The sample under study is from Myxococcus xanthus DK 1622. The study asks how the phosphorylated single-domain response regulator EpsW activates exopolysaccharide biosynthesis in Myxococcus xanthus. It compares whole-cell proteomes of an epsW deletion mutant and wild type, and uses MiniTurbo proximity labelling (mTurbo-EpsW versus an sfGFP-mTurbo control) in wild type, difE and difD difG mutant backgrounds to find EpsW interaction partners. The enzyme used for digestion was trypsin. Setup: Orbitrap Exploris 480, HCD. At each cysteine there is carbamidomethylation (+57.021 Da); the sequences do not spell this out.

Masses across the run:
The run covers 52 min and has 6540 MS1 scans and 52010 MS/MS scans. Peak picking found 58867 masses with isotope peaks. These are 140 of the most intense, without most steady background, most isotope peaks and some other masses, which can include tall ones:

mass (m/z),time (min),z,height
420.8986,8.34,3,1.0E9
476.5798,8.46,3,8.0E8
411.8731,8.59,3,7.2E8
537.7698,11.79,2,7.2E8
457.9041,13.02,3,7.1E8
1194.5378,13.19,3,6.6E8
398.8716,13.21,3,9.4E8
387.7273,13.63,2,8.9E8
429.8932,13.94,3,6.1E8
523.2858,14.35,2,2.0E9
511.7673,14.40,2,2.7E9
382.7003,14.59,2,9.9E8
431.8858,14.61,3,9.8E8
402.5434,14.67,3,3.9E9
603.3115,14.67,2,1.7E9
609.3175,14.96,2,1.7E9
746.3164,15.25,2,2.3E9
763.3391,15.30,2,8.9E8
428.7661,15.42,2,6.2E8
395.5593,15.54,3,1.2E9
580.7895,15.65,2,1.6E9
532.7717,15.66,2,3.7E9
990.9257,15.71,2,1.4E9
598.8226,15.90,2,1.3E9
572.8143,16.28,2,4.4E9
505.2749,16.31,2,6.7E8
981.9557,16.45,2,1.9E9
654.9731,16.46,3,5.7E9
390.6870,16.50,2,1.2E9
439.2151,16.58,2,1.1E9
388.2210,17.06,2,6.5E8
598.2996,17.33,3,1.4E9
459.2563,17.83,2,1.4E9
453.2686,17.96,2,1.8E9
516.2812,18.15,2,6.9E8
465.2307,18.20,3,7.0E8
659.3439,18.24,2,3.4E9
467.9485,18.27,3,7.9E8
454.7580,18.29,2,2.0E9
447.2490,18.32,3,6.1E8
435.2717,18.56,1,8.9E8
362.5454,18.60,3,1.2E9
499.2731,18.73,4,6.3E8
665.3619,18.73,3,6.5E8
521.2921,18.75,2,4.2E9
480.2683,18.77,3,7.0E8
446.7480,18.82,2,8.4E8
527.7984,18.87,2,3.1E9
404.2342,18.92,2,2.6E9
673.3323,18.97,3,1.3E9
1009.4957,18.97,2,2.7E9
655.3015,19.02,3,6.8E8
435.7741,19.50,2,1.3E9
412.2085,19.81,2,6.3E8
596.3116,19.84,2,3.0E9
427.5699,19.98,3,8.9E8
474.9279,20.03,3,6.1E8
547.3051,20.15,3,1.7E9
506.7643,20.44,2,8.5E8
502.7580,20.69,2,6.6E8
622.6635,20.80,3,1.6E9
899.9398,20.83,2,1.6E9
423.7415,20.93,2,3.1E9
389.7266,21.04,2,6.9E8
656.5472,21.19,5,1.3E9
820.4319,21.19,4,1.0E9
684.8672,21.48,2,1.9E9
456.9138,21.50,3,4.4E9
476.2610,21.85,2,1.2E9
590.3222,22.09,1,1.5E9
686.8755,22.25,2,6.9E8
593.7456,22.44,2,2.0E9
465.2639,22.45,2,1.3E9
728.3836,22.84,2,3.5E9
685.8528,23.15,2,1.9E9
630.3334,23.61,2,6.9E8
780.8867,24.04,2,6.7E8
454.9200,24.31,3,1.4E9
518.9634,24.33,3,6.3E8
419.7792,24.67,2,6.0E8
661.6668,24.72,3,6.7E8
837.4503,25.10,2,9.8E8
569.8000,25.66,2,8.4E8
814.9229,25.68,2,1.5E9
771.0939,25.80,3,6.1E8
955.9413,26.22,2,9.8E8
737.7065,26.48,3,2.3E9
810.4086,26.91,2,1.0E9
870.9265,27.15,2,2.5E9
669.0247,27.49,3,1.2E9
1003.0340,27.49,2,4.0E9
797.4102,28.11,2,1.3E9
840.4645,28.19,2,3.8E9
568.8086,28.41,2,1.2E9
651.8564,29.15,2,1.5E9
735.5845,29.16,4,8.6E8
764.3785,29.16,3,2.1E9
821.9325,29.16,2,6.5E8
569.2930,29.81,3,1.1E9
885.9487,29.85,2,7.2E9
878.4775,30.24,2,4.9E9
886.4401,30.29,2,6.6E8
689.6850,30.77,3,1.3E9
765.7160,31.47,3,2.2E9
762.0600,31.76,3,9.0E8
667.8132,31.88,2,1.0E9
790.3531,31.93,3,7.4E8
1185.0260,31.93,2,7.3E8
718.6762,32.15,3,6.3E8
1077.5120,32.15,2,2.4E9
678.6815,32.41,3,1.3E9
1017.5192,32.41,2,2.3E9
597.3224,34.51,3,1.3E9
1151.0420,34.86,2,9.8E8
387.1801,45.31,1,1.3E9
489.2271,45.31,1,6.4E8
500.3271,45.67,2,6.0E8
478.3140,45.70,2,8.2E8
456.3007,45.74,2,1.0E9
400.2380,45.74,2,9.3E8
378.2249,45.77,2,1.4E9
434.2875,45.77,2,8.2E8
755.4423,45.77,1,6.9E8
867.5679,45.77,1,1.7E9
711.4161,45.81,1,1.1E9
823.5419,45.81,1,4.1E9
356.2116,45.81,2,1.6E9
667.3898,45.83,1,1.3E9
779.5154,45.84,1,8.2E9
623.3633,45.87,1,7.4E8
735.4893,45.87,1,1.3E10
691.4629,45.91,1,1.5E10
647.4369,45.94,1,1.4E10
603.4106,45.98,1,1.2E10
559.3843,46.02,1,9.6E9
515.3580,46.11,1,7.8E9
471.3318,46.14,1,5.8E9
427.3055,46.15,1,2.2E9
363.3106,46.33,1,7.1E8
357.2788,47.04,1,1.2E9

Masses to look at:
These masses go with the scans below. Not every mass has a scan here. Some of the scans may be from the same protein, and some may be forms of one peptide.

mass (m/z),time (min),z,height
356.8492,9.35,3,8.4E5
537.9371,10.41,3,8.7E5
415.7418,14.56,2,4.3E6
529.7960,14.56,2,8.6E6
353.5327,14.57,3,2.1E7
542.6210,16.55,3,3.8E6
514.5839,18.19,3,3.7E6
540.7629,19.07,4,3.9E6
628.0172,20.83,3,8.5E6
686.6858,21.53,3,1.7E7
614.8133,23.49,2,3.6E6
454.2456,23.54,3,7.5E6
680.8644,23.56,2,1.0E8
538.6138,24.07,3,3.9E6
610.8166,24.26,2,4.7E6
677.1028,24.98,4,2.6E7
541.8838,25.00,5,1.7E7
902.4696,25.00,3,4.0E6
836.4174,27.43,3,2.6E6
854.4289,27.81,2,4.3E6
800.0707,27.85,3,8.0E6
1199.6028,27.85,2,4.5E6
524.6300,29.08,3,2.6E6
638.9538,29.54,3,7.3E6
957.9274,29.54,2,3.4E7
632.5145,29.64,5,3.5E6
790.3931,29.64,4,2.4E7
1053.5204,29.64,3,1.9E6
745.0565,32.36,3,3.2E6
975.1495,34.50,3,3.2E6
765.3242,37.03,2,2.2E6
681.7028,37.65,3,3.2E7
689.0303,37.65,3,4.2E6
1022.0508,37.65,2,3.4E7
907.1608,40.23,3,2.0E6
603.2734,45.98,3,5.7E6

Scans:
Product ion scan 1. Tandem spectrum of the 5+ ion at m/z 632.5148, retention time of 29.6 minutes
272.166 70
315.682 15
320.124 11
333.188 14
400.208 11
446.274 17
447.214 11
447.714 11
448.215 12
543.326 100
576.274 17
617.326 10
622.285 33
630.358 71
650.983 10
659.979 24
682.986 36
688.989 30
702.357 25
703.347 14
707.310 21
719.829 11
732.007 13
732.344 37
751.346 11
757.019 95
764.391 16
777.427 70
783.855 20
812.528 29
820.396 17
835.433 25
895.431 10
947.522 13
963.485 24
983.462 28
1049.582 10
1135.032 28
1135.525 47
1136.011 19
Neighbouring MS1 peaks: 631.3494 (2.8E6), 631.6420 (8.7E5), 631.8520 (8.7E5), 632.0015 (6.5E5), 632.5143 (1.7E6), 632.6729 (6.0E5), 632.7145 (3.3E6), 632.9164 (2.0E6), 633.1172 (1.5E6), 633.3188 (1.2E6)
ID: HVTGEAHPPDYPHQPSNISFGIFSPLTGR
P(correct): 0.90
Other possibilities: none
From: Methylenetetrahydrofolate--tRNA-(uracil-5-)-methyltransferase TrmFO (trmFO, Q9S449)
Peak assignments: 272.166 is y(5)++; 315.682 is y(6)++; 333.188 is y(3); 446.274 is y(4); 543.326 is y(5); 622.285 is b(17)+++; 630.358 is y(6); 659.979 is b(18)+++; 688.989 is b(19)+++; 719.829 is b(13)++; 732.344 is b(7); 757.019 is b(21)+++; 777.427 is y(7); 783.855 is b(14)++; 1135.032 is b(21)++; 1135.525 is b(21)++ isotope

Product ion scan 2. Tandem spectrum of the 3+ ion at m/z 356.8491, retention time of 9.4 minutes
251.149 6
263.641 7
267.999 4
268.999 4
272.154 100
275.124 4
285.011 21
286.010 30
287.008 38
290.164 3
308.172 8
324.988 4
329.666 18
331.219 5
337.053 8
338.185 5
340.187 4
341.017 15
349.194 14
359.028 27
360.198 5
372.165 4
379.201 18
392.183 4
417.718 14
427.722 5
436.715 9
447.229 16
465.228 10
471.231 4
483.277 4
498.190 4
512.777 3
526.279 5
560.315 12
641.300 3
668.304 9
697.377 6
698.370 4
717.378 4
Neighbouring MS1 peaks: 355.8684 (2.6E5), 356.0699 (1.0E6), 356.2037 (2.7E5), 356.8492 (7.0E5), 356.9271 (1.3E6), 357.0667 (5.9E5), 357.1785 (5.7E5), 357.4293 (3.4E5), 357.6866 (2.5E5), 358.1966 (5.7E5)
ID: SFHHLSANR
P(correct): 0.99
Other possibilities: none
From: Glutathione peroxidase (MXAN_2389, Q1D9R4)
Peak assignments: 340.187 is y(6)-H2O++; 349.194 is y(6)++; 360.198 is y(3); 372.165 is b(3); 417.718 is y(7)++; 447.229 is y(4); 560.315 is y(5); 697.377 is y(6)

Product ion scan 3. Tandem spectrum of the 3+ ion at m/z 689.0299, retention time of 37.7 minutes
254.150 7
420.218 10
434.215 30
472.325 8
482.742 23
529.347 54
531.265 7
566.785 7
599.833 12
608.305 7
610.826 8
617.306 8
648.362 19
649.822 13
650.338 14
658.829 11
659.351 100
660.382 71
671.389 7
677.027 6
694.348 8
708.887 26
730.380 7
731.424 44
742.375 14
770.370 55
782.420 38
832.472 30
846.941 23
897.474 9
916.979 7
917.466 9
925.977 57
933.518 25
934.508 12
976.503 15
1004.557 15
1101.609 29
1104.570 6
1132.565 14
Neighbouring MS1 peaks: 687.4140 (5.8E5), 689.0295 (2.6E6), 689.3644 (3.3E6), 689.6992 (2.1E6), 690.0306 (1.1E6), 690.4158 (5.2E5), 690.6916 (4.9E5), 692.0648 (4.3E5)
ID: not identified

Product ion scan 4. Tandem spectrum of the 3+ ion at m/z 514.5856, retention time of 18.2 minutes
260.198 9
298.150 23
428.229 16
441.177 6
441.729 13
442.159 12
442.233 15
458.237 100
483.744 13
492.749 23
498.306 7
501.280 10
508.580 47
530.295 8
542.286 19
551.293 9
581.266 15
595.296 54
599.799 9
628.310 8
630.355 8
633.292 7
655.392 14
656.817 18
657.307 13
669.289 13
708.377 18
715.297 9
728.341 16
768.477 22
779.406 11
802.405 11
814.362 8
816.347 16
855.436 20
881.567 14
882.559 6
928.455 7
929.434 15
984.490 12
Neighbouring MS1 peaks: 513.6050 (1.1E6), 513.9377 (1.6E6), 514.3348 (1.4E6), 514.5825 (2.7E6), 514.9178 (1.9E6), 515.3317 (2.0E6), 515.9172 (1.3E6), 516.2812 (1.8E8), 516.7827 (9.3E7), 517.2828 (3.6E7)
ID: QTGGDVEFIHPGER
P(correct): 0.90
Other possibilities: none
From: von Willebrand factor type A domain protein (MXAN_0776, Q1DE81)
Peak assignments: 298.150 is y(5)++; 428.229 is y(7)++; 441.177 is b(5)-H2O; 442.159 is b(5)-NH3; 458.237 is y(4); 483.744 is y(8)-H2O++; 492.749 is y(8)++; 508.580 is prec-H2O+++; 542.286 is y(9)++; 595.296 is y(5); 599.799 is y(10)++; 628.310 is y(11)++; 656.817 is y(12)++; 669.289 is b(7)-H2O; 708.377 is y(6); 816.347 is b(8)-H2O; 855.436 is y(7); 929.434 is b(9)-H2O; 984.490 is y(8)

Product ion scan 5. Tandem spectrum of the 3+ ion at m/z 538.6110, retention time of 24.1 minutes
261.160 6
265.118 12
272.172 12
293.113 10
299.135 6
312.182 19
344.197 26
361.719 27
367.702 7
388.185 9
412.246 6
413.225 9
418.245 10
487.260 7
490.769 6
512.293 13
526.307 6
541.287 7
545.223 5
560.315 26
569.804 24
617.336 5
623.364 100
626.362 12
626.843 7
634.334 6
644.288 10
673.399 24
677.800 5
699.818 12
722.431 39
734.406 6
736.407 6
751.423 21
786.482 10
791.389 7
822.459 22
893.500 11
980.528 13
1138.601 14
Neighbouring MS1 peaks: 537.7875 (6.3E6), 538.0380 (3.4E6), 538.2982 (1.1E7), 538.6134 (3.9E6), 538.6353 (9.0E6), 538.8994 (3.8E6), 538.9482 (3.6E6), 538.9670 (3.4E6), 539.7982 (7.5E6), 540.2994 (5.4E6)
ID: SPDSSAVFTPLVTHR
P(correct): 0.90
Other possibilities: none
From: von Willebrand factor type A domain protein (MXAN_0776, Q1DE81)
Peak assignments: 361.719 is y(6)++; 412.246 is y(7)++; 413.225 is y(3); 512.293 is y(4); 526.307 is y(9)-H2O++; 545.223 is b(6); 644.288 is b(7); 722.431 is y(6)
Looks chimeric with: LTFLGTSAAQPTLHR, 3+, precursor 538.30. Ions: 623.364 is y(5); 751.423 is y(6); 822.459 is y(7); 893.500 is y(8); 980.528 is y(9); 1138.601 is y(11)

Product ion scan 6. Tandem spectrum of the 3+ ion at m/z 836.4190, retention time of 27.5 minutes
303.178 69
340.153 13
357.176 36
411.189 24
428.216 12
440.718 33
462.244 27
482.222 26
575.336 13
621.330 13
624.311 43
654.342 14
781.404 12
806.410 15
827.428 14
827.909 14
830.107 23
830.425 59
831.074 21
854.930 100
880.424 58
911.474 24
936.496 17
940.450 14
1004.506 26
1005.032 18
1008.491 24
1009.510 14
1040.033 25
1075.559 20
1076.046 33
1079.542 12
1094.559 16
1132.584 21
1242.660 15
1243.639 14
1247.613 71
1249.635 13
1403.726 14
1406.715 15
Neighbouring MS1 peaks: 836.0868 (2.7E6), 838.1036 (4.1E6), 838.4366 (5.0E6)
ID: Q(deam)DLAAWLPHAGVPAAGAPEHVDQR
P(correct): 0.55
Other possibilities: QDLAAWLPHAGVPAAGAPEHVDQR selected as M+1, probability 0.35
From: Methylenetetrahydrofolate--tRNA-(uracil-5-)-methyltransferase TrmFO (trmFO, Q9S449)
Peak assignments for the first candidate: 303.178 is y(2); 340.153 is b(3)-H2O; 411.189 is b(4)-H2O; 440.718 is y(7)++; 482.222 is b(5)-H2O; 624.311 is y(12)++; 654.342 is y(5); 806.410 is y(16)++; 830.425 is prec-H2O+++; 854.930 is y(17)++; 880.424 is y(7); 911.474 is y(18)++; 1004.506 is y(19)++; 1008.491 is y(9); 1040.033 is y(20)++; 1075.559 is y(21)++; 1079.542 is y(10); 1247.613 is y(12); 1403.726 is y(14)

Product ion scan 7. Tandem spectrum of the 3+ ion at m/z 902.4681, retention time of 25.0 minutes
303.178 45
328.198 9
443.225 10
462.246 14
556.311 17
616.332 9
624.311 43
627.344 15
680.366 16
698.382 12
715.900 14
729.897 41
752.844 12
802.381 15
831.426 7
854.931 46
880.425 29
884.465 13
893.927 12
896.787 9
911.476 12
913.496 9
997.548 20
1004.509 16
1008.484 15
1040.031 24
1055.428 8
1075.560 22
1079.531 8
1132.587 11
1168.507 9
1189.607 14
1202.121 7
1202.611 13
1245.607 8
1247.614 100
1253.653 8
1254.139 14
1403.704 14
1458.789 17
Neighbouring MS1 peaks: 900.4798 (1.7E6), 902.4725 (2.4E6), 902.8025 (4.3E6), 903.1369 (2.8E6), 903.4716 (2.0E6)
ID: AKQDLAAWLPHAGVPAAGAPEHVDQR
P(correct): 0.99
Other possibilities: none
From: Methylenetetrahydrofolate--tRNA-(uracil-5-)-methyltransferase TrmFO (trmFO, Q9S449)
Peak assignments: 303.178 is y(2); 328.198 is b(3); 443.225 is b(4); 462.246 is int(PHAGV); 556.311 is b(5); 616.332 is b(11)++; 624.311 is y(12)++; 627.344 is b(6); 680.366 is b(13)++; 698.382 is b(7); 729.897 is b(14)++; 854.931 is y(17)++; 880.425 is y(7); 884.465 is b(8); 896.787 is prec-NH3+++; 911.476 is y(18)++; 913.496 is b(19)++; 997.548 is b(9); 1004.509 is y(19)++; 1008.484 is y(9); 1040.031 is y(20)++; 1075.560 is y(21)++; 1079.531 is y(10); 1189.607 is y(23)++; 1202.121 is b(24)++; 1247.614 is y(12); 1403.704 is y(14); 1458.789 is b(14)

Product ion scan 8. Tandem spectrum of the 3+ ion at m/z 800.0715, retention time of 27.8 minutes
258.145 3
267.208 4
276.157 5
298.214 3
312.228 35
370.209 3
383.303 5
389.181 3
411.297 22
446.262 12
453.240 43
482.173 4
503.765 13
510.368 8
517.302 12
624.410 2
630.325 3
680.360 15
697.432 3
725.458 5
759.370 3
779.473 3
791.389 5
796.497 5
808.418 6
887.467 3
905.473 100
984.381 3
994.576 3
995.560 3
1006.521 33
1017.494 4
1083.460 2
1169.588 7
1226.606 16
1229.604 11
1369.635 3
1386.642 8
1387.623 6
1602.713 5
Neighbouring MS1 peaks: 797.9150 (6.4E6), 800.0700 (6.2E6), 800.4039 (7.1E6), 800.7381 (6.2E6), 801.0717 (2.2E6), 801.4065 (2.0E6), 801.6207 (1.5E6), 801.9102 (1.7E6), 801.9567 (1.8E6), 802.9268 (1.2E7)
ID: VVLVVNTASECGYTPQYAGLEK
P(correct): 0.99
Other possibilities: none
From: Glutathione peroxidase (MXAN_2389, Q1D9R4)
Peak assignments: 258.145 is y(2)-H2O; 276.157 is y(2); 312.228 is b(3); 383.303 is a(4); 389.181 is int(PQY); 411.297 is b(4); 446.262 is y(4); 453.240 is y(8)++; 482.173 is int(CGYT); 503.765 is y(9)++; 510.368 is b(5); 517.302 is y(5); 624.410 is b(6); 630.325 is int(PQYAGL); 680.360 is y(6); 725.458 is b(7); 779.473 is b(8)-NH3; 791.389 is y(7)-NH3; 796.497 is b(8); 808.418 is y(7); 887.467 is y(8)-H2O; 905.473 is y(8); 1006.521 is y(9); 1169.588 is y(10); 1226.606 is y(11); 1386.642 is y(12); 1602.713 is y(14)

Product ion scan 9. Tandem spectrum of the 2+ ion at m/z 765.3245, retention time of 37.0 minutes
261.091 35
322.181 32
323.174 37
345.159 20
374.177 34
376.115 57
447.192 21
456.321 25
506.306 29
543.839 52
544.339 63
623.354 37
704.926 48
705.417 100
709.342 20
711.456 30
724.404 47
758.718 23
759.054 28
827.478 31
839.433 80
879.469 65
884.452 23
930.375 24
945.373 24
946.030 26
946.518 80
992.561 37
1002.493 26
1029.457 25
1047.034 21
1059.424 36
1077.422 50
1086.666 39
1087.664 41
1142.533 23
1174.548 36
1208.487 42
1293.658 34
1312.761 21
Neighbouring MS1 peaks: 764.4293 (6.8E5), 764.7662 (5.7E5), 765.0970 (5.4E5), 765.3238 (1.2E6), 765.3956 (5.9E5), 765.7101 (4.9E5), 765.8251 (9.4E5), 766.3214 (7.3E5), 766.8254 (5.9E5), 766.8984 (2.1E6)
ID: MEDVGGTSWNMVGF
P(correct): 0.55
Other possibilities: none
From: Methylenetetrahydrofolate--tRNA-(uracil-5-)-methyltransferase TrmFO (trmFO, Q9S449), if the peptide is right
Peak assignments: 261.091 is b(2); 322.181 is y(3); 376.115 is b(3); 945.373 is b(9)-H2O; 1059.424 is b(10)-H2O; 1077.422 is b(10); 1208.487 is b(11)

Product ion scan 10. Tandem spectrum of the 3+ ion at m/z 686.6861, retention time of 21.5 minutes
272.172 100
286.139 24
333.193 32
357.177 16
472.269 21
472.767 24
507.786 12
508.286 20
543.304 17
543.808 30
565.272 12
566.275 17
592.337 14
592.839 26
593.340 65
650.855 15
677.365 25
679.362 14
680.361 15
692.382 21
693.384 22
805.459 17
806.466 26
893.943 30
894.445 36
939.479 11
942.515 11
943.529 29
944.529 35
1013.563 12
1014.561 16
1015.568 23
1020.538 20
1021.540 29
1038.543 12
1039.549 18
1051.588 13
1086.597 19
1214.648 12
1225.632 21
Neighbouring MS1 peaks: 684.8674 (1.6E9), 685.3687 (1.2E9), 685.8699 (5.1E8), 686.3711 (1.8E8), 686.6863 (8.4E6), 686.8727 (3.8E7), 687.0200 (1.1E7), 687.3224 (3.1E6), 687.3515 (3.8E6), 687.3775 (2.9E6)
ID: GDDTLAYGPMKPVGLRDPR
P(correct): 0.60
Other possibilities: none
From: Methylenetetrahydrofolate--tRNA-(uracil-5-)-methyltransferase TrmFO (trmFO, Q9S449), if the peptide is right
Peak assignments: 272.172 is y(2); 543.304 is y(4); 893.943 is b(17)++; 894.445 is b(17)++ isotope

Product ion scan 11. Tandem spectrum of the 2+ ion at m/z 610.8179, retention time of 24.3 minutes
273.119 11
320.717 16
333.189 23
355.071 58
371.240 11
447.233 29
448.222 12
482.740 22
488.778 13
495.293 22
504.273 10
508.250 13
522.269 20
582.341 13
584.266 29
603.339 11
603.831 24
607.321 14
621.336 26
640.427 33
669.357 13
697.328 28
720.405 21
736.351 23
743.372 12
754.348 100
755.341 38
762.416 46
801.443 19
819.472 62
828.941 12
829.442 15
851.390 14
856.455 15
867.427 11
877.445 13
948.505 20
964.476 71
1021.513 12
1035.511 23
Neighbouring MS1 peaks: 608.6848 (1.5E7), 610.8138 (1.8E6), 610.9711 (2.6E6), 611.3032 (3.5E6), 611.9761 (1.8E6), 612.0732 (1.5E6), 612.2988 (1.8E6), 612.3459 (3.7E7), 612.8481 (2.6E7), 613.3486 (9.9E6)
ID: SGQEPFSLTVR
P(correct): 0.60
Other possibilities: none
From: von Willebrand factor type A domain protein (MXAN_0776, Q1DE81), if the peptide is right
Peak assignments: 273.119 is b(3); 819.472 is y(7); 948.505 is y(8)

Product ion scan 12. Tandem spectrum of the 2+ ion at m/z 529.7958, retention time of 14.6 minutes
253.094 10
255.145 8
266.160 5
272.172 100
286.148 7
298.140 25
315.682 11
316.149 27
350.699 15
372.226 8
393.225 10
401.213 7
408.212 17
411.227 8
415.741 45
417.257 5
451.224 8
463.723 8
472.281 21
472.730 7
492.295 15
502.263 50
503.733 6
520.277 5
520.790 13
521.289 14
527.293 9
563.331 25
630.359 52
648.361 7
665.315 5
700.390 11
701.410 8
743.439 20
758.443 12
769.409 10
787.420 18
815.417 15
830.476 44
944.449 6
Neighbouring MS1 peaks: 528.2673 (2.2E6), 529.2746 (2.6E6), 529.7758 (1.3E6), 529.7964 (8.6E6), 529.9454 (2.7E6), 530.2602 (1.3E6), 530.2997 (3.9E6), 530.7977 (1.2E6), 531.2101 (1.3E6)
ID: DLSLKTEPR
P(correct): 0.99
Other possibilities: none
From: Methylenetetrahydrofolate--tRNA-(uracil-5-)-methyltransferase TrmFO (trmFO, Q9S449)
Peak assignments: 255.145 is y(2)-NH3; 272.172 is y(2); 298.140 is b(3)-H2O; 315.682 is y(5)++; 316.149 is b(3); 372.226 is y(6)++; 401.213 is y(3); 411.227 is b(4)-H2O; 415.741 is y(7)++; 472.281 is y(8)++; 502.263 is y(4); 520.790 is prec-H2O++; 521.289 is prec-NH3++; 630.359 is y(5); 743.439 is y(6); 769.409 is b(7)-H2O; 787.420 is b(7); 830.476 is y(7)
Looks chimeric with: LEDHAVFAR, 2+, precursor 529.27. Ions: 393.225 is y(3); 492.295 is y(4); 563.331 is y(5); 700.390 is y(6); 815.417 is y(7)

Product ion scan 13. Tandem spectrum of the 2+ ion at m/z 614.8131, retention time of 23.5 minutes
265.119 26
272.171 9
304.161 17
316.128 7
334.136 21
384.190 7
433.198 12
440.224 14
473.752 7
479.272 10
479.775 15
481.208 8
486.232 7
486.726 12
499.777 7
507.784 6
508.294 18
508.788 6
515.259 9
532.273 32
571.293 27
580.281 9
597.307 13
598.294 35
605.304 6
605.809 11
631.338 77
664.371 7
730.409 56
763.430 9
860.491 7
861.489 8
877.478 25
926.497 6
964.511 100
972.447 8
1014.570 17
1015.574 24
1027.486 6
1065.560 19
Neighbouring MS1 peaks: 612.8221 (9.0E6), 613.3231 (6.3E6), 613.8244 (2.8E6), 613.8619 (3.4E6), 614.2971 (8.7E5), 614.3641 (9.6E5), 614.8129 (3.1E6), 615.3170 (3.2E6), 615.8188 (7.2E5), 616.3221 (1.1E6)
ID: YTSFVVVEER
P(correct): 0.99
Other possibilities: none
From: von Willebrand factor type A domain protein (MXAN_0776, Q1DE81)
Peak assignments: 265.119 is b(2); 304.161 is y(2); 334.136 is b(3)-H2O; 433.198 is y(3); 473.752 is y(8)-H2O++; 481.208 is b(4)-H2O; 532.273 is y(4); 580.281 is b(5)-H2O; 598.294 is b(5); 605.809 is prec-H2O++; 631.338 is y(5); 730.409 is y(6); 877.478 is y(7); 964.511 is y(8); 1065.560 is y(9)

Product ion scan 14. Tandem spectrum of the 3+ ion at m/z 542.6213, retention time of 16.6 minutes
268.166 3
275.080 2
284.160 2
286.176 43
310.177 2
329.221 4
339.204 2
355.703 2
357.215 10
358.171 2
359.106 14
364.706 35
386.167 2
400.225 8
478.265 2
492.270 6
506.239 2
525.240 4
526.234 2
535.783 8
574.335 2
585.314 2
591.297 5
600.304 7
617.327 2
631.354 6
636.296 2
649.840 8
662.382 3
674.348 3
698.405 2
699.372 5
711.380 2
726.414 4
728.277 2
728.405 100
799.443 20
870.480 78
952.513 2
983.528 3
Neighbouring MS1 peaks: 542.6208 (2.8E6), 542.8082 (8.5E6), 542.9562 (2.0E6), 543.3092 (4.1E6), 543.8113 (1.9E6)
ID: EVVVESPSHAITTTR
P(correct): 0.99
Other possibilities: none
From: von Willebrand factor type A domain protein (MXAN_0776, Q1DE81)
Peak assignments: 310.177 is b(3)-H2O; 400.225 is y(7)++; 478.265 is y(4); 492.270 is y(9)++; 535.783 is y(10)++; 591.297 is y(11)-H2O++; 600.304 is y(11)++; 649.840 is y(12)++; 662.382 is y(6); 699.372 is y(13)++; 799.443 is y(7); 983.528 is y(9)
Looks chimeric with: TIAAPGSQLAR, 2+, precursor 542.81. Ions: 286.176 is b(3); 357.215 is b(4); 574.335 is y(5); 631.354 is y(6); 728.405 is y(7); 870.480 is y(9)

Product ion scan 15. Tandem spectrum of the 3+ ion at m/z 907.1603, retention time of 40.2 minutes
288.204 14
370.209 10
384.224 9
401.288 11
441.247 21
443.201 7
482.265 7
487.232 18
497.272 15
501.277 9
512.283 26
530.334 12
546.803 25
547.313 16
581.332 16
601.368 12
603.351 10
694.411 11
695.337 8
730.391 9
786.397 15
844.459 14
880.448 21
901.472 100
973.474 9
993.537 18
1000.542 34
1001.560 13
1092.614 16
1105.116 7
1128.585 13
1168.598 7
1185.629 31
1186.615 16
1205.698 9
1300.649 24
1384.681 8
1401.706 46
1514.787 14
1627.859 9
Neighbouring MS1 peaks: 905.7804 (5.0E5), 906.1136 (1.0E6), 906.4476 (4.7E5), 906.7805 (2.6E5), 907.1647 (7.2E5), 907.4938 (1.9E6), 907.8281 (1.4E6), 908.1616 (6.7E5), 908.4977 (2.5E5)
ID: AAVQAAPDGVIVLLTDGQVGNEAEILR
P(correct): 0.99
Other possibilities: none
From: von Willebrand factor type A domain protein (MXAN_0776, Q1DE81)
Peak assignments: 288.204 is y(2); 370.209 is b(4); 401.288 is y(3); 441.247 is b(5); 482.265 is int(PDGVI); 512.283 is b(6); 530.334 is y(4); 581.332 is int(PDGVIV); 601.368 is y(5); 844.459 is y(7); 880.448 is b(10); 901.472 is y(8); 993.537 is b(11); 1000.542 is y(9); 1092.614 is b(12); 1128.585 is y(10); 1168.598 is y(11)-NH3; 1185.629 is y(11); 1205.698 is b(13); 1300.649 is y(12); 1384.681 is y(13)-NH3; 1401.706 is y(13); 1514.787 is y(14); 1627.859 is y(15)

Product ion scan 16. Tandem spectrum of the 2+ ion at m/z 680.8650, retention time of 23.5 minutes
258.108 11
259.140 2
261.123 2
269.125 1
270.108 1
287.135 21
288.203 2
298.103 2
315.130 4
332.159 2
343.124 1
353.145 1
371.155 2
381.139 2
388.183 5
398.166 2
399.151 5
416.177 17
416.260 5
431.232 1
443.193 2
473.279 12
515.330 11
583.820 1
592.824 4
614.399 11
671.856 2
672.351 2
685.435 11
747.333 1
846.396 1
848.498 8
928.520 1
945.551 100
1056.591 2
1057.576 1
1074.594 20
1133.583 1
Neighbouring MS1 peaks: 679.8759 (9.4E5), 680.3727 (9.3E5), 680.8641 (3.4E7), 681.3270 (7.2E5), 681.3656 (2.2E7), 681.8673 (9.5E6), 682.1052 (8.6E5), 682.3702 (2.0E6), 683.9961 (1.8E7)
ID: TGQEPYAVVQLR
P(correct): 0.99
Other possibilities: none
From: Methylenetetrahydrofolate--tRNA-(uracil-5-)-methyltransferase TrmFO (trmFO, Q9S449)
Peak assignments: 258.108 is int(QE); 259.140 is a(3); 261.123 is int(PY); 269.125 is b(3)-H2O; 270.108 is b(3)-NH3; 287.135 is b(3); 288.203 is y(2); 315.130 is int(GQE); 332.159 is int(PYA); 388.183 is a(4); 398.166 is b(4)-H2O; 399.151 is b(4)-NH3; 416.177 is b(4); 416.260 is y(3); 431.232 is int(PYAV); 473.279 is y(8)++; 515.330 is y(4); 592.824 is y(10)-H2O++; 614.399 is y(5); 671.856 is prec-H2O++; 672.351 is prec-NH3++; 685.435 is y(6); 747.333 is b(7); 846.396 is b(8); 848.498 is y(7); 928.520 is y(8)-NH3; 945.551 is y(8); 1056.591 is y(9)-H2O; 1057.576 is y(9)-NH3; 1074.594 is y(9)

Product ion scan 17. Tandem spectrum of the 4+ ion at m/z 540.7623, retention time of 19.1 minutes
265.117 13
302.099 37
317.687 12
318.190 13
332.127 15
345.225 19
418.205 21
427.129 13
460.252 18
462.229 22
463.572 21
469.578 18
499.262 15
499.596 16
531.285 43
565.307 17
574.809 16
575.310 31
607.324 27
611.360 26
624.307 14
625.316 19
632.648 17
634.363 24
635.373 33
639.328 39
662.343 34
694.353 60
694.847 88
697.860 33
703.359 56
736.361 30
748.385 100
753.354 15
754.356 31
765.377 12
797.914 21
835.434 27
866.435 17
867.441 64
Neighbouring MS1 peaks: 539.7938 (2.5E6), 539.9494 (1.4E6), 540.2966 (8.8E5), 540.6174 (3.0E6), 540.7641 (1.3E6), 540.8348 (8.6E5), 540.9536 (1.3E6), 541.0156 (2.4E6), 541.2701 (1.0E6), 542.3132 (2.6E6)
ID: TYDDAVTAGHGAALLDEERR
P(correct): 0.90
Other possibilities: none
From: von Willebrand factor type A domain protein (MXAN_0776, Q1DE81)
Peak assignments: 265.117 is b(2); 302.099 is int(DDA); 499.262 is y(14)+++; 499.596 is y(14)+++ isotope; 565.307 is y(10)++; 625.316 is y(11)-NH3++; 632.648 is y(18)+++; 662.343 is y(12)++; 697.860 is y(13)++; 748.385 is y(14)++; 797.914 is y(15)++
Looks chimeric with: TLQEGQKVEFEVGR, 3+, precursor 540.62. Ions: 460.252 is y(4); 607.324 is y(5); 736.361 is y(6); 835.434 is y(7)

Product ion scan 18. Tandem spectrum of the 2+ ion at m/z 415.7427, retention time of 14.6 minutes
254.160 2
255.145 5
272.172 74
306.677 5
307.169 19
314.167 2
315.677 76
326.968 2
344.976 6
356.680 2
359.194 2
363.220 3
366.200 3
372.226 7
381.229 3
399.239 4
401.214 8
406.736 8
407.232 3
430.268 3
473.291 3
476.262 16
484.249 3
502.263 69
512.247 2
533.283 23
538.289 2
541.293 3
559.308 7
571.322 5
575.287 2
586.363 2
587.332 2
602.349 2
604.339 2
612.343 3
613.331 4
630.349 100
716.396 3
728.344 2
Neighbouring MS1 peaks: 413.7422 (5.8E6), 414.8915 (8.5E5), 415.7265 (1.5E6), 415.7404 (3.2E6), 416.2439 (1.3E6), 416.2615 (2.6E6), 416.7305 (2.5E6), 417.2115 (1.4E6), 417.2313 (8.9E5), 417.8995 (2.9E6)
Compared with scan 12, the neutral mass is about 228.11 Da lighter. The two peak together, so the shorter may have broken off the longer in the ion source. Shared peaks include scan 12's y(2), y(3), y(4), y(5), y(5)++ and y(6)++. Moved by the same mass: that scan's b(7) to 559.308 (b(5) here).
ID: SLKTEPR
P(correct): 0.90
Other possibilities: none
From: Methylenetetrahydrofolate--tRNA-(uracil-5-)-methyltransferase TrmFO (trmFO, Q9S449)
Peak assignments: 254.160 is y(2)-H2O; 255.145 is y(2)-NH3; 272.172 is y(2); 306.677 is y(5)-H2O++; 307.169 is y(5)-NH3++; 315.677 is y(5)++; 359.194 is int(KTE); 363.220 is y(6)-H2O++; 372.226 is y(6)++; 401.214 is y(3); 406.736 is prec-H2O++; 407.232 is prec-NH3++; 430.268 is b(4); 484.249 is y(4)-H2O; 502.263 is y(4); 541.293 is b(5)-H2O; 559.308 is b(5); 612.343 is y(5)-H2O; 613.331 is y(5)-NH3; 630.349 is y(5)

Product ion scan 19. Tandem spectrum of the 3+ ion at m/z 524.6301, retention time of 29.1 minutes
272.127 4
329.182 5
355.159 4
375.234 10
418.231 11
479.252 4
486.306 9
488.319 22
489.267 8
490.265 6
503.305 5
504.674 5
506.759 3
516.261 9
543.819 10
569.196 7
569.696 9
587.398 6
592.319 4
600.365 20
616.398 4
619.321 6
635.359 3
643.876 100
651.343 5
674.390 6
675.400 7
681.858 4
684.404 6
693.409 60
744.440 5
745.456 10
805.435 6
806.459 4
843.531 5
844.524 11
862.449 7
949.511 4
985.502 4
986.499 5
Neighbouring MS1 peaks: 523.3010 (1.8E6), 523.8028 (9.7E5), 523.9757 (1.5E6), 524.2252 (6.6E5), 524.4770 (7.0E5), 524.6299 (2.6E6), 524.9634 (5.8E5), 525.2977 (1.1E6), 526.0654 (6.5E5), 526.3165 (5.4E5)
ID: GEVSLDRDLVLSLR
P(correct): 0.99
Other possibilities: none
From: von Willebrand factor type A domain protein (MXAN_0776, Q1DE81)
Peak assignments: 355.159 is b(4)-H2O; 375.234 is y(3); 486.306 is y(8)++; 488.319 is y(4); 543.819 is y(9)++; 587.398 is y(5); 600.365 is y(10)++; 635.359 is y(11)-NH3++; 643.876 is y(11)++; 684.404 is y(12)-H2O++; 693.409 is y(12)++; 985.502 is b(9); 986.499 is b(9) isotope

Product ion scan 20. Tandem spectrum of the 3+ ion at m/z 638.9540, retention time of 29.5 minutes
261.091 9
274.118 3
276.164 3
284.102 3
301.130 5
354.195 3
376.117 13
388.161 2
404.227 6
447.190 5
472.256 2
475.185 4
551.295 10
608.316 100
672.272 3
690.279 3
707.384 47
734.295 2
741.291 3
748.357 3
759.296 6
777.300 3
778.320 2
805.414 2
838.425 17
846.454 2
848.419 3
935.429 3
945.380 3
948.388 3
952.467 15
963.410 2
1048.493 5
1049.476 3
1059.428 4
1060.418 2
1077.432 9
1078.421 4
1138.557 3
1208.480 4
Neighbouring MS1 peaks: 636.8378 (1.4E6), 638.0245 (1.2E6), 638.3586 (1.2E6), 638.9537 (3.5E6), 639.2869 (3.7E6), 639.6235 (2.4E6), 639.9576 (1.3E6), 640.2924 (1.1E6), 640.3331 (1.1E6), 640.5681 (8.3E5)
ID: MEDVGGTSWNMVGFQTR
P(correct): 0.99
Other possibilities: none
From: Methylenetetrahydrofolate--tRNA-(uracil-5-)-methyltransferase TrmFO (trmFO, Q9S449)
Peak assignments: 261.091 is b(2); 274.118 is int(SW); 276.164 is y(2); 301.130 is int(WN); 354.195 is y(6)++; 376.117 is b(3); 388.161 is int(SWN); 404.227 is y(3); 447.190 is a(4); 475.185 is b(4); 551.295 is y(4); 608.316 is y(5); 672.272 is b(7)-H2O; 690.279 is b(7); 707.384 is y(6); 759.296 is b(8)-H2O; 838.425 is y(7); 945.380 is b(9)-H2O; 952.467 is y(8); 1059.428 is b(10)-H2O; 1077.432 is b(10); 1138.557 is y(9); 1208.480 is b(11)

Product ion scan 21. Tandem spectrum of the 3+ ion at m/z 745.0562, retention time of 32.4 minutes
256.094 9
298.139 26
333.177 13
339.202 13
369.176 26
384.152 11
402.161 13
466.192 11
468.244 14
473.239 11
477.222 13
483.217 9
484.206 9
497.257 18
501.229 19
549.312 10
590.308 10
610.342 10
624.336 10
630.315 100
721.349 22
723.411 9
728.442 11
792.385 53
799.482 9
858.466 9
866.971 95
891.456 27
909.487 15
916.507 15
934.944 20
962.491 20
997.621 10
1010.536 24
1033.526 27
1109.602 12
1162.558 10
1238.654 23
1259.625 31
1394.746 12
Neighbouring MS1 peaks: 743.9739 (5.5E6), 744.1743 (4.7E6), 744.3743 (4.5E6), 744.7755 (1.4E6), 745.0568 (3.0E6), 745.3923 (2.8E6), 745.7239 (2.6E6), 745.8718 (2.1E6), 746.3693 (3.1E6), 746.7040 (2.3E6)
ID: N(deam)GTQVPLQGVEVTGELLGGHAR
P(correct): 0.80
Other possibilities: none
From: von Willebrand factor type A domain protein (MXAN_0776, Q1DE81), if the peptide is right
Peak assignments: 256.094 is b(3)-H2O; 339.202 is int(PLQ); 384.152 is b(4)-H2O; 402.161 is b(4); 483.217 is b(5)-H2O; 484.206 is b(5)-NH3; 497.257 is y(5); 501.229 is b(5); 610.342 is y(6); 624.336 is int(PLQGVE); 858.466 is y(17)-NH3++; 866.971 is y(17)++; 909.487 is y(9); 916.507 is y(18)++; 1010.536 is y(10); 1109.602 is y(11); 1238.654 is y(12); 1394.746 is y(14)

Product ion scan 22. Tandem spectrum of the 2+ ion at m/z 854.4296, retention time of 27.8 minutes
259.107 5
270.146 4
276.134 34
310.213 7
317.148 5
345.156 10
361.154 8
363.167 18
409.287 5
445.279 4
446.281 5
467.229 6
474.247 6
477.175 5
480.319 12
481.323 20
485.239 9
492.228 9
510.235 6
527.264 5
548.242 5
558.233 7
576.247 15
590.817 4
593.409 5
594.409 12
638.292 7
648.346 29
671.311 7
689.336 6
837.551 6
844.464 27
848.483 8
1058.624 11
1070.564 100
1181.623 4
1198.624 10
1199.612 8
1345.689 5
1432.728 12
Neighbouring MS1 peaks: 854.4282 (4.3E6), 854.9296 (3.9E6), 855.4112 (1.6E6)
ID: FQSFQPEPVPFTQR
P(correct): 0.90
Other possibilities: none
From: von Willebrand factor type A domain protein (MXAN_0776, Q1DE81)
Peak assignments: 259.107 is b(2)-NH3; 276.134 is b(2); 345.156 is b(3)-H2O; 363.167 is b(3); 492.228 is b(4)-H2O; 510.235 is b(4); 638.292 is b(5); 648.346 is y(5); 844.464 is y(7); 1070.564 is y(9); 1198.624 is y(10); 1345.689 is y(11); 1432.728 is y(12)

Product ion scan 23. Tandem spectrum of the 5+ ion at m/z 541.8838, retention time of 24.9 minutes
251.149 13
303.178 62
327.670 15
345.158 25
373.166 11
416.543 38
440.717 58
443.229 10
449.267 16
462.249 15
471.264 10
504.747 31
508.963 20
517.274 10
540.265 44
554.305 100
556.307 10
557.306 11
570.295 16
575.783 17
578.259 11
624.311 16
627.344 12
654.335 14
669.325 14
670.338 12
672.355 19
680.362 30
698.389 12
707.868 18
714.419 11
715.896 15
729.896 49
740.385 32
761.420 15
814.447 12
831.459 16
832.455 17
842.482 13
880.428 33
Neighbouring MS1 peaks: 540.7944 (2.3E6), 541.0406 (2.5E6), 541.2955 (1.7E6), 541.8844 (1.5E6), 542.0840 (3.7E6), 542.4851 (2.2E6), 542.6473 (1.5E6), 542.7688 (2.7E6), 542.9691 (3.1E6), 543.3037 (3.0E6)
The same neutral mass as scan 7, in a different charge state and at about the same time. Shared peaks include that scan's b(5), b(6), b(7), b(13)++, b(14)++, y(2), y(7) and y(12)++.
ID: AKQDLAAWLPHAGVPAAGAPEHVDQR
P(correct): 0.99
Other possibilities: none
From: Methylenetetrahydrofolate--tRNA-(uracil-5-)-methyltransferase TrmFO (trmFO, Q9S449)
Peak assignments: 303.178 is y(2); 327.670 is y(5)++; 416.543 is y(12)+++; 440.717 is y(7)++; 443.229 is b(4); 462.249 is int(PHAGV); 504.747 is y(9)++; 517.274 is y(4); 540.265 is y(10)++; 556.307 is b(5); 570.295 is y(17)+++; 575.783 is y(11)++; 578.259 is int(PEHVD); 624.311 is y(12)++; 627.344 is b(6); 654.335 is y(5); 680.362 is b(13)++; 698.389 is b(7); 729.896 is b(14)++; 880.428 is y(7)

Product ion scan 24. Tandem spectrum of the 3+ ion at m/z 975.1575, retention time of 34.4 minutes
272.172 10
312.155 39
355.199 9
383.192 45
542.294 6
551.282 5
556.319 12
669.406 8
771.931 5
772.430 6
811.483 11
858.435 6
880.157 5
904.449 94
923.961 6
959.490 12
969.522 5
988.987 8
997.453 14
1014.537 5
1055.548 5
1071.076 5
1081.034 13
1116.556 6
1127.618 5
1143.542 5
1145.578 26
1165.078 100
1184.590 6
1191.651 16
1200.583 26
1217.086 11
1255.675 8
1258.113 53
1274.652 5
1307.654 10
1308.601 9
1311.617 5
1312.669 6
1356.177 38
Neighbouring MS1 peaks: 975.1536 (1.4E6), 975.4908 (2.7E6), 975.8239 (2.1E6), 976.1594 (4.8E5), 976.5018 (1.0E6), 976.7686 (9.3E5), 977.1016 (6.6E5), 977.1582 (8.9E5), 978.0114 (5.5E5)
ID: VIPVDAPAGWAMFGAQKEEDAALGGAVPR
P(correct): 0.90
Other possibilities: none
From: von Willebrand factor type A domain protein (MXAN_0776, Q1DE81)
Peak assignments: 272.172 is y(2); 312.155 is int(PVD); 383.192 is int(PVDA); 551.282 is int(PVDAPA); 556.319 is y(6); 669.406 is y(7); 811.483 is y(9); 858.435 is y(17)++; 904.449 is y(27)+++; 923.961 is y(18)++; 959.490 is y(19)++; 1055.548 is y(11); 1081.034 is y(21)++; 1116.556 is y(22)++; 1165.078 is y(23)++; 1184.590 is y(12); 1200.583 is y(24)++; 1258.113 is y(25)++; 1307.654 is y(26)++; 1312.669 is y(13); 1356.177 is y(27)++

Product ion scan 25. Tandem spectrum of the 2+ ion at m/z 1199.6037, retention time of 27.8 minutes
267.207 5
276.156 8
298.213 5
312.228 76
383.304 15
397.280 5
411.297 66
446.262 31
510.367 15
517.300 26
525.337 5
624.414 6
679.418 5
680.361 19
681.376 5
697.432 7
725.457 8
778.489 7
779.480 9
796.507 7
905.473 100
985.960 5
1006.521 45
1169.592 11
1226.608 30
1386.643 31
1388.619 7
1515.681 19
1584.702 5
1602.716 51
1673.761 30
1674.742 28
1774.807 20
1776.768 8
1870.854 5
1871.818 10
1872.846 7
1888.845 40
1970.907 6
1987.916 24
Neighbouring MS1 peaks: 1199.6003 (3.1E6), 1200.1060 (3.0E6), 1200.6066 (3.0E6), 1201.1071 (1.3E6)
Same neutral mass as scan 8, in a different charge state and at about the same time. Recurring here: that scan's y(5), y(6), y(8), y(9), y(10), y(11), y(12) and y(14).
ID: VVLVVNTASECGYTPQYAGLEK
P(correct): 0.99
Other possibilities: none
From: Glutathione peroxidase (MXAN_2389, Q1D9R4)
Peak assignments: 276.156 is y(2); 312.228 is b(3); 383.304 is a(4); 411.297 is b(4); 446.262 is y(4); 510.367 is b(5); 517.300 is y(5); 624.414 is b(6); 680.361 is y(6); 725.457 is b(7); 778.489 is b(8)-H2O; 905.473 is y(8); 985.960 is y(18)-NH3++; 1006.521 is y(9); 1169.592 is y(10); 1226.608 is y(11); 1386.643 is y(12); 1515.681 is y(13); 1584.702 is y(14)-H2O; 1602.716 is y(14); 1673.761 is y(15); 1774.807 is y(16); 1870.854 is y(17)-H2O; 1871.818 is y(17)-NH3; 1888.845 is y(17); 1970.907 is y(18)-NH3; 1987.916 is y(18)

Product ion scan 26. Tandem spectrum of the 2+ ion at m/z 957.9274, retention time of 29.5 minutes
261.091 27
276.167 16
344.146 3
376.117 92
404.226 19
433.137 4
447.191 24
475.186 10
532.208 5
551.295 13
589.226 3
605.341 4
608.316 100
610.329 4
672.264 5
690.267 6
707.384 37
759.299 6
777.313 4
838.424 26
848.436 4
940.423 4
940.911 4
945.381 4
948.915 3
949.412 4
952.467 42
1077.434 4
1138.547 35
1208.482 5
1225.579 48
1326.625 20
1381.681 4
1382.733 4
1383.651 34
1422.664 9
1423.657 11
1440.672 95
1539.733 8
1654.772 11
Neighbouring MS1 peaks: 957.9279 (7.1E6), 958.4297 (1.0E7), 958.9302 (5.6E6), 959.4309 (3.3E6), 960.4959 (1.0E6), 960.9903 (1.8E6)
Same neutral mass as scan 20, at another charge and at about the same time. Shared peaks include that scan's y(2), y(3), y(4), y(5), y(6), y(7), y(8) and y(9).
ID: MEDVGGTSWNMVGFQTR
P(correct): 0.99
Other possibilities: none
From: Methylenetetrahydrofolate--tRNA-(uracil-5-)-methyltransferase TrmFO (trmFO, Q9S449)
Peak assignments: 261.091 is b(2); 276.167 is y(2); 344.146 is int(EDV); 376.117 is b(3); 404.226 is y(3); 447.191 is a(4); 475.186 is b(4); 532.208 is b(5); 551.295 is y(4); 589.226 is b(6); 608.316 is y(5); 672.264 is b(7)-H2O; 707.384 is y(6); 759.299 is b(8)-H2O; 777.313 is b(8); 838.424 is y(7); 945.381 is b(9)-H2O; 948.915 is prec-H2O++; 949.412 is prec-NH3++; 952.467 is y(8); 1077.434 is b(10); 1138.547 is y(9); 1208.482 is b(11); 1225.579 is y(10); 1326.625 is y(11); 1383.651 is y(12); 1422.664 is y(13)-H2O; 1423.657 is y(13)-H2O isotope; 1440.672 is y(13); 1539.733 is y(14); 1654.772 is y(15)

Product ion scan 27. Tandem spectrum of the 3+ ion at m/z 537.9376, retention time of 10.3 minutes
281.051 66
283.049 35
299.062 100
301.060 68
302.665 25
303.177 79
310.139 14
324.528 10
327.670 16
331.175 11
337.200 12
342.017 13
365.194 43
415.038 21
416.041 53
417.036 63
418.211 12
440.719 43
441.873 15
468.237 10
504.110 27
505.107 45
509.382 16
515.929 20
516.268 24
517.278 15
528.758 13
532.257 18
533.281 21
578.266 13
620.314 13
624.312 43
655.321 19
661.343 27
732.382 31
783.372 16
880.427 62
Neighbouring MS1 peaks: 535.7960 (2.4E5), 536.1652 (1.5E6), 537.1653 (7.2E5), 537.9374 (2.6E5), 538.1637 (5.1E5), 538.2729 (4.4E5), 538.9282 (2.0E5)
Compared with scan 7, the neutral mass is about 1093.59 Da lighter. The peaks in common include scan 7's y(2), y(7) and y(12)++. Shifted by that mass, divided by the ion's charge: that scan's b(14) to 365.194 (b(4) here), b(24)++ to 655.321 (b(14)++ here).
ID: HAGVPAAGAPEHVDQR
P(correct): 0.99
Other possibilities: none
From: Methylenetetrahydrofolate--tRNA-(uracil-5-)-methyltransferase TrmFO (trmFO, Q9S449)
Peak assignments: 302.665 is b(7)++; 303.177 is y(2); 327.670 is y(5)++; 331.175 is b(8)++; 337.200 is a(4); 365.194 is b(4); 418.211 is y(3); 440.719 is y(7)++; 517.278 is y(4); 532.257 is prec-NH3+++; 533.281 is b(6); 624.312 is y(12)++; 655.321 is b(14)++; 661.343 is b(8); 732.382 is b(9); 783.372 is y(6); 880.427 is y(7)

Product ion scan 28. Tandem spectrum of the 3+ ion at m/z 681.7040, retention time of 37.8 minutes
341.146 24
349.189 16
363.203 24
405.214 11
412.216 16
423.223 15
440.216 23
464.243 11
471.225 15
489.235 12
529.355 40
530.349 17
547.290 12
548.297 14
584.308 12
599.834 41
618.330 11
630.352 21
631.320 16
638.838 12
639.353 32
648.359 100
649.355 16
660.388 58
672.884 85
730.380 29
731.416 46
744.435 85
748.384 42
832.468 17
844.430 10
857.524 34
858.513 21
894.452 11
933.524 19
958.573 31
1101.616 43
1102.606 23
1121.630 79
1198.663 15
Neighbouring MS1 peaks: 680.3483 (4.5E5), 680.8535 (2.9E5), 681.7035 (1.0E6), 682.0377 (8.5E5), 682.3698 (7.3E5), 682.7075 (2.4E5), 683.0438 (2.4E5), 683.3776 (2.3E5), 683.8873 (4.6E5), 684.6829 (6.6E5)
ID: LTGTEFVPPPATTAMGALLR
P(correct): 0.90
Other possibilities: none
From: Methylenetetrahydrofolate--tRNA-(uracil-5-)-methyltransferase TrmFO (trmFO, Q9S449)
Peak assignments: 363.203 is int(PPPA); 529.355 is y(5); 599.834 is y(12)++; 631.320 is b(6)-H2O; 639.353 is y(13)-H2O++; 648.359 is y(13)++; 660.388 is y(6); 730.380 is b(7)-H2O; 731.416 is y(7); 748.384 is b(7); 832.468 is y(8); 933.524 is y(9); 1101.616 is y(11); 1198.663 is y(12)

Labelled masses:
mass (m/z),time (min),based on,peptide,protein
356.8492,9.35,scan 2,SFHHLSANR,Glutathione peroxidase (Q1D9R4)
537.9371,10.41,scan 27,HAGVPAAGAPEHVDQR,trmFO
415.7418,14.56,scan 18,SLKTEPR,trmFO
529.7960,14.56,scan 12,DLSLKTEPR,trmFO
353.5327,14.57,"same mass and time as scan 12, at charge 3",DLSLKTEPR,trmFO
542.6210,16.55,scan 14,EVVVESPSHAITTTR,von Willebrand factor type A domain protein (Q1DE81)
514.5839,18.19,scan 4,QTGGDVEFIHPGER,von Willebrand factor type A domain protein (Q1DE81)
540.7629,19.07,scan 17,TYDDAVTAGHGAALLDEERR,von Willebrand factor type A domain protein (Q1DE81)
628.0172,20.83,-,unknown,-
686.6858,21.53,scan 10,GDDTLAYGPMKPVGLRDPR (uncertain),"trmFO, if the peptide is right"
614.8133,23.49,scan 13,YTSFVVVEER,von Willebrand factor type A domain protein (Q1DE81)
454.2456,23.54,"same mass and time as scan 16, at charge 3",TGQEPYAVVQLR,trmFO
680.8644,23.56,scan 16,TGQEPYAVVQLR,trmFO
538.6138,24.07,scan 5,SPDSSAVFTPLVTHR,von Willebrand factor type A domain protein (Q1DE81)
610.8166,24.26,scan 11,SGQEPFSLTVR (uncertain),"von Willebrand factor type A domain protein (Q1DE81), if the peptide is right"
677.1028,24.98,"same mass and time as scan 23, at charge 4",AKQDLAAWLPHAGVPAAGAPEHVDQR,trmFO
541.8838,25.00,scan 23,AKQDLAAWLPHAGVPAAGAPEHVDQR,trmFO
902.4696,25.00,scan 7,AKQDLAAWLPHAGVPAAGAPEHVDQR,trmFO
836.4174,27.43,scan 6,Q(deam)DLAAWLPHAGVPAAGAPEHVDQR (uncertain),trmFO
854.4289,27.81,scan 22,FQSFQPEPVPFTQR,von Willebrand factor type A domain protein (Q1DE81)
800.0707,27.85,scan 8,VVLVVNTASECGYTPQYAGLEK,Glutathione peroxidase (Q1D9R4)
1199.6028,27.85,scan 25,VVLVVNTASECGYTPQYAGLEK,Glutathione peroxidase (Q1D9R4)
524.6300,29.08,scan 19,GEVSLDRDLVLSLR,von Willebrand factor type A domain protein (Q1DE81)
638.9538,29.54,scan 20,MEDVGGTSWNMVGFQTR,trmFO
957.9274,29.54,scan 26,MEDVGGTSWNMVGFQTR,trmFO
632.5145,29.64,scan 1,HVTGEAHPPDYPHQPSNISFGIFSPLTGR,trmFO
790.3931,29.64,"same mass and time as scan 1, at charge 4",HVTGEAHPPDYPHQPSNISFGIFSPLTGR,trmFO
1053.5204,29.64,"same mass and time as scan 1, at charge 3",HVTGEAHPPDYPHQPSNISFGIFSPLTGR,trmFO
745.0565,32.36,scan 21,N(deam)GTQVPLQGVEVTGELLGGHAR (uncertain),"von Willebrand factor type A domain protein (Q1DE81), if the peptide is right"
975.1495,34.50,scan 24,VIPVDAPAGWAMFGAQKEEDAALGGAVPR,von Willebrand factor type A domain protein (Q1DE81)
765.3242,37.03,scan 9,MEDVGGTSWNMVGF (uncertain),"trmFO, if the peptide is right"
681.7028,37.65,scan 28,LTGTEFVPPPATTAMGALLR,trmFO
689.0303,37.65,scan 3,unknown,-
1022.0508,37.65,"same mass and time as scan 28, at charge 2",LTGTEFVPPPATTAMGALLR,trmFO
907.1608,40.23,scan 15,AAVQAAPDGVIVLLTDGQVGNEAEILR,von Willebrand factor type A domain protein (Q1DE81)
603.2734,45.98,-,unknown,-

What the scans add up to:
- Scans 1, 6, 7, 12, 16, 18, 20, 23, 26, 27 and 28: 9 peptides of Methylenetetrahydrofolate--tRNA-(uracil-5-)-methyltransferase TrmFO (trmFO, Q9S449). These scans cover residues 258-286, 329-337, 368-416 and 430-455 of its 457 residues. Scans 9 and 10 may belong here too.
- Scans 2, 8 and 25: 2 peptides of Glutathione peroxidase (MXAN_2389, Q1D9R4). These scans cover residues 41-49 and 64-85 of its 196 residues.
- Scans 4, 5, 13, 14, 15, 17, 19, 22 and 24: 9 peptides of von Willebrand factor type A domain protein (MXAN_0776, Q1DE81). These scans cover residues 87-106, 200-214, 227-255, 328-341, 367-393, 424-437, 567-576 and 590-618 of its 860 residues. Scans 11 and 21 may belong here too.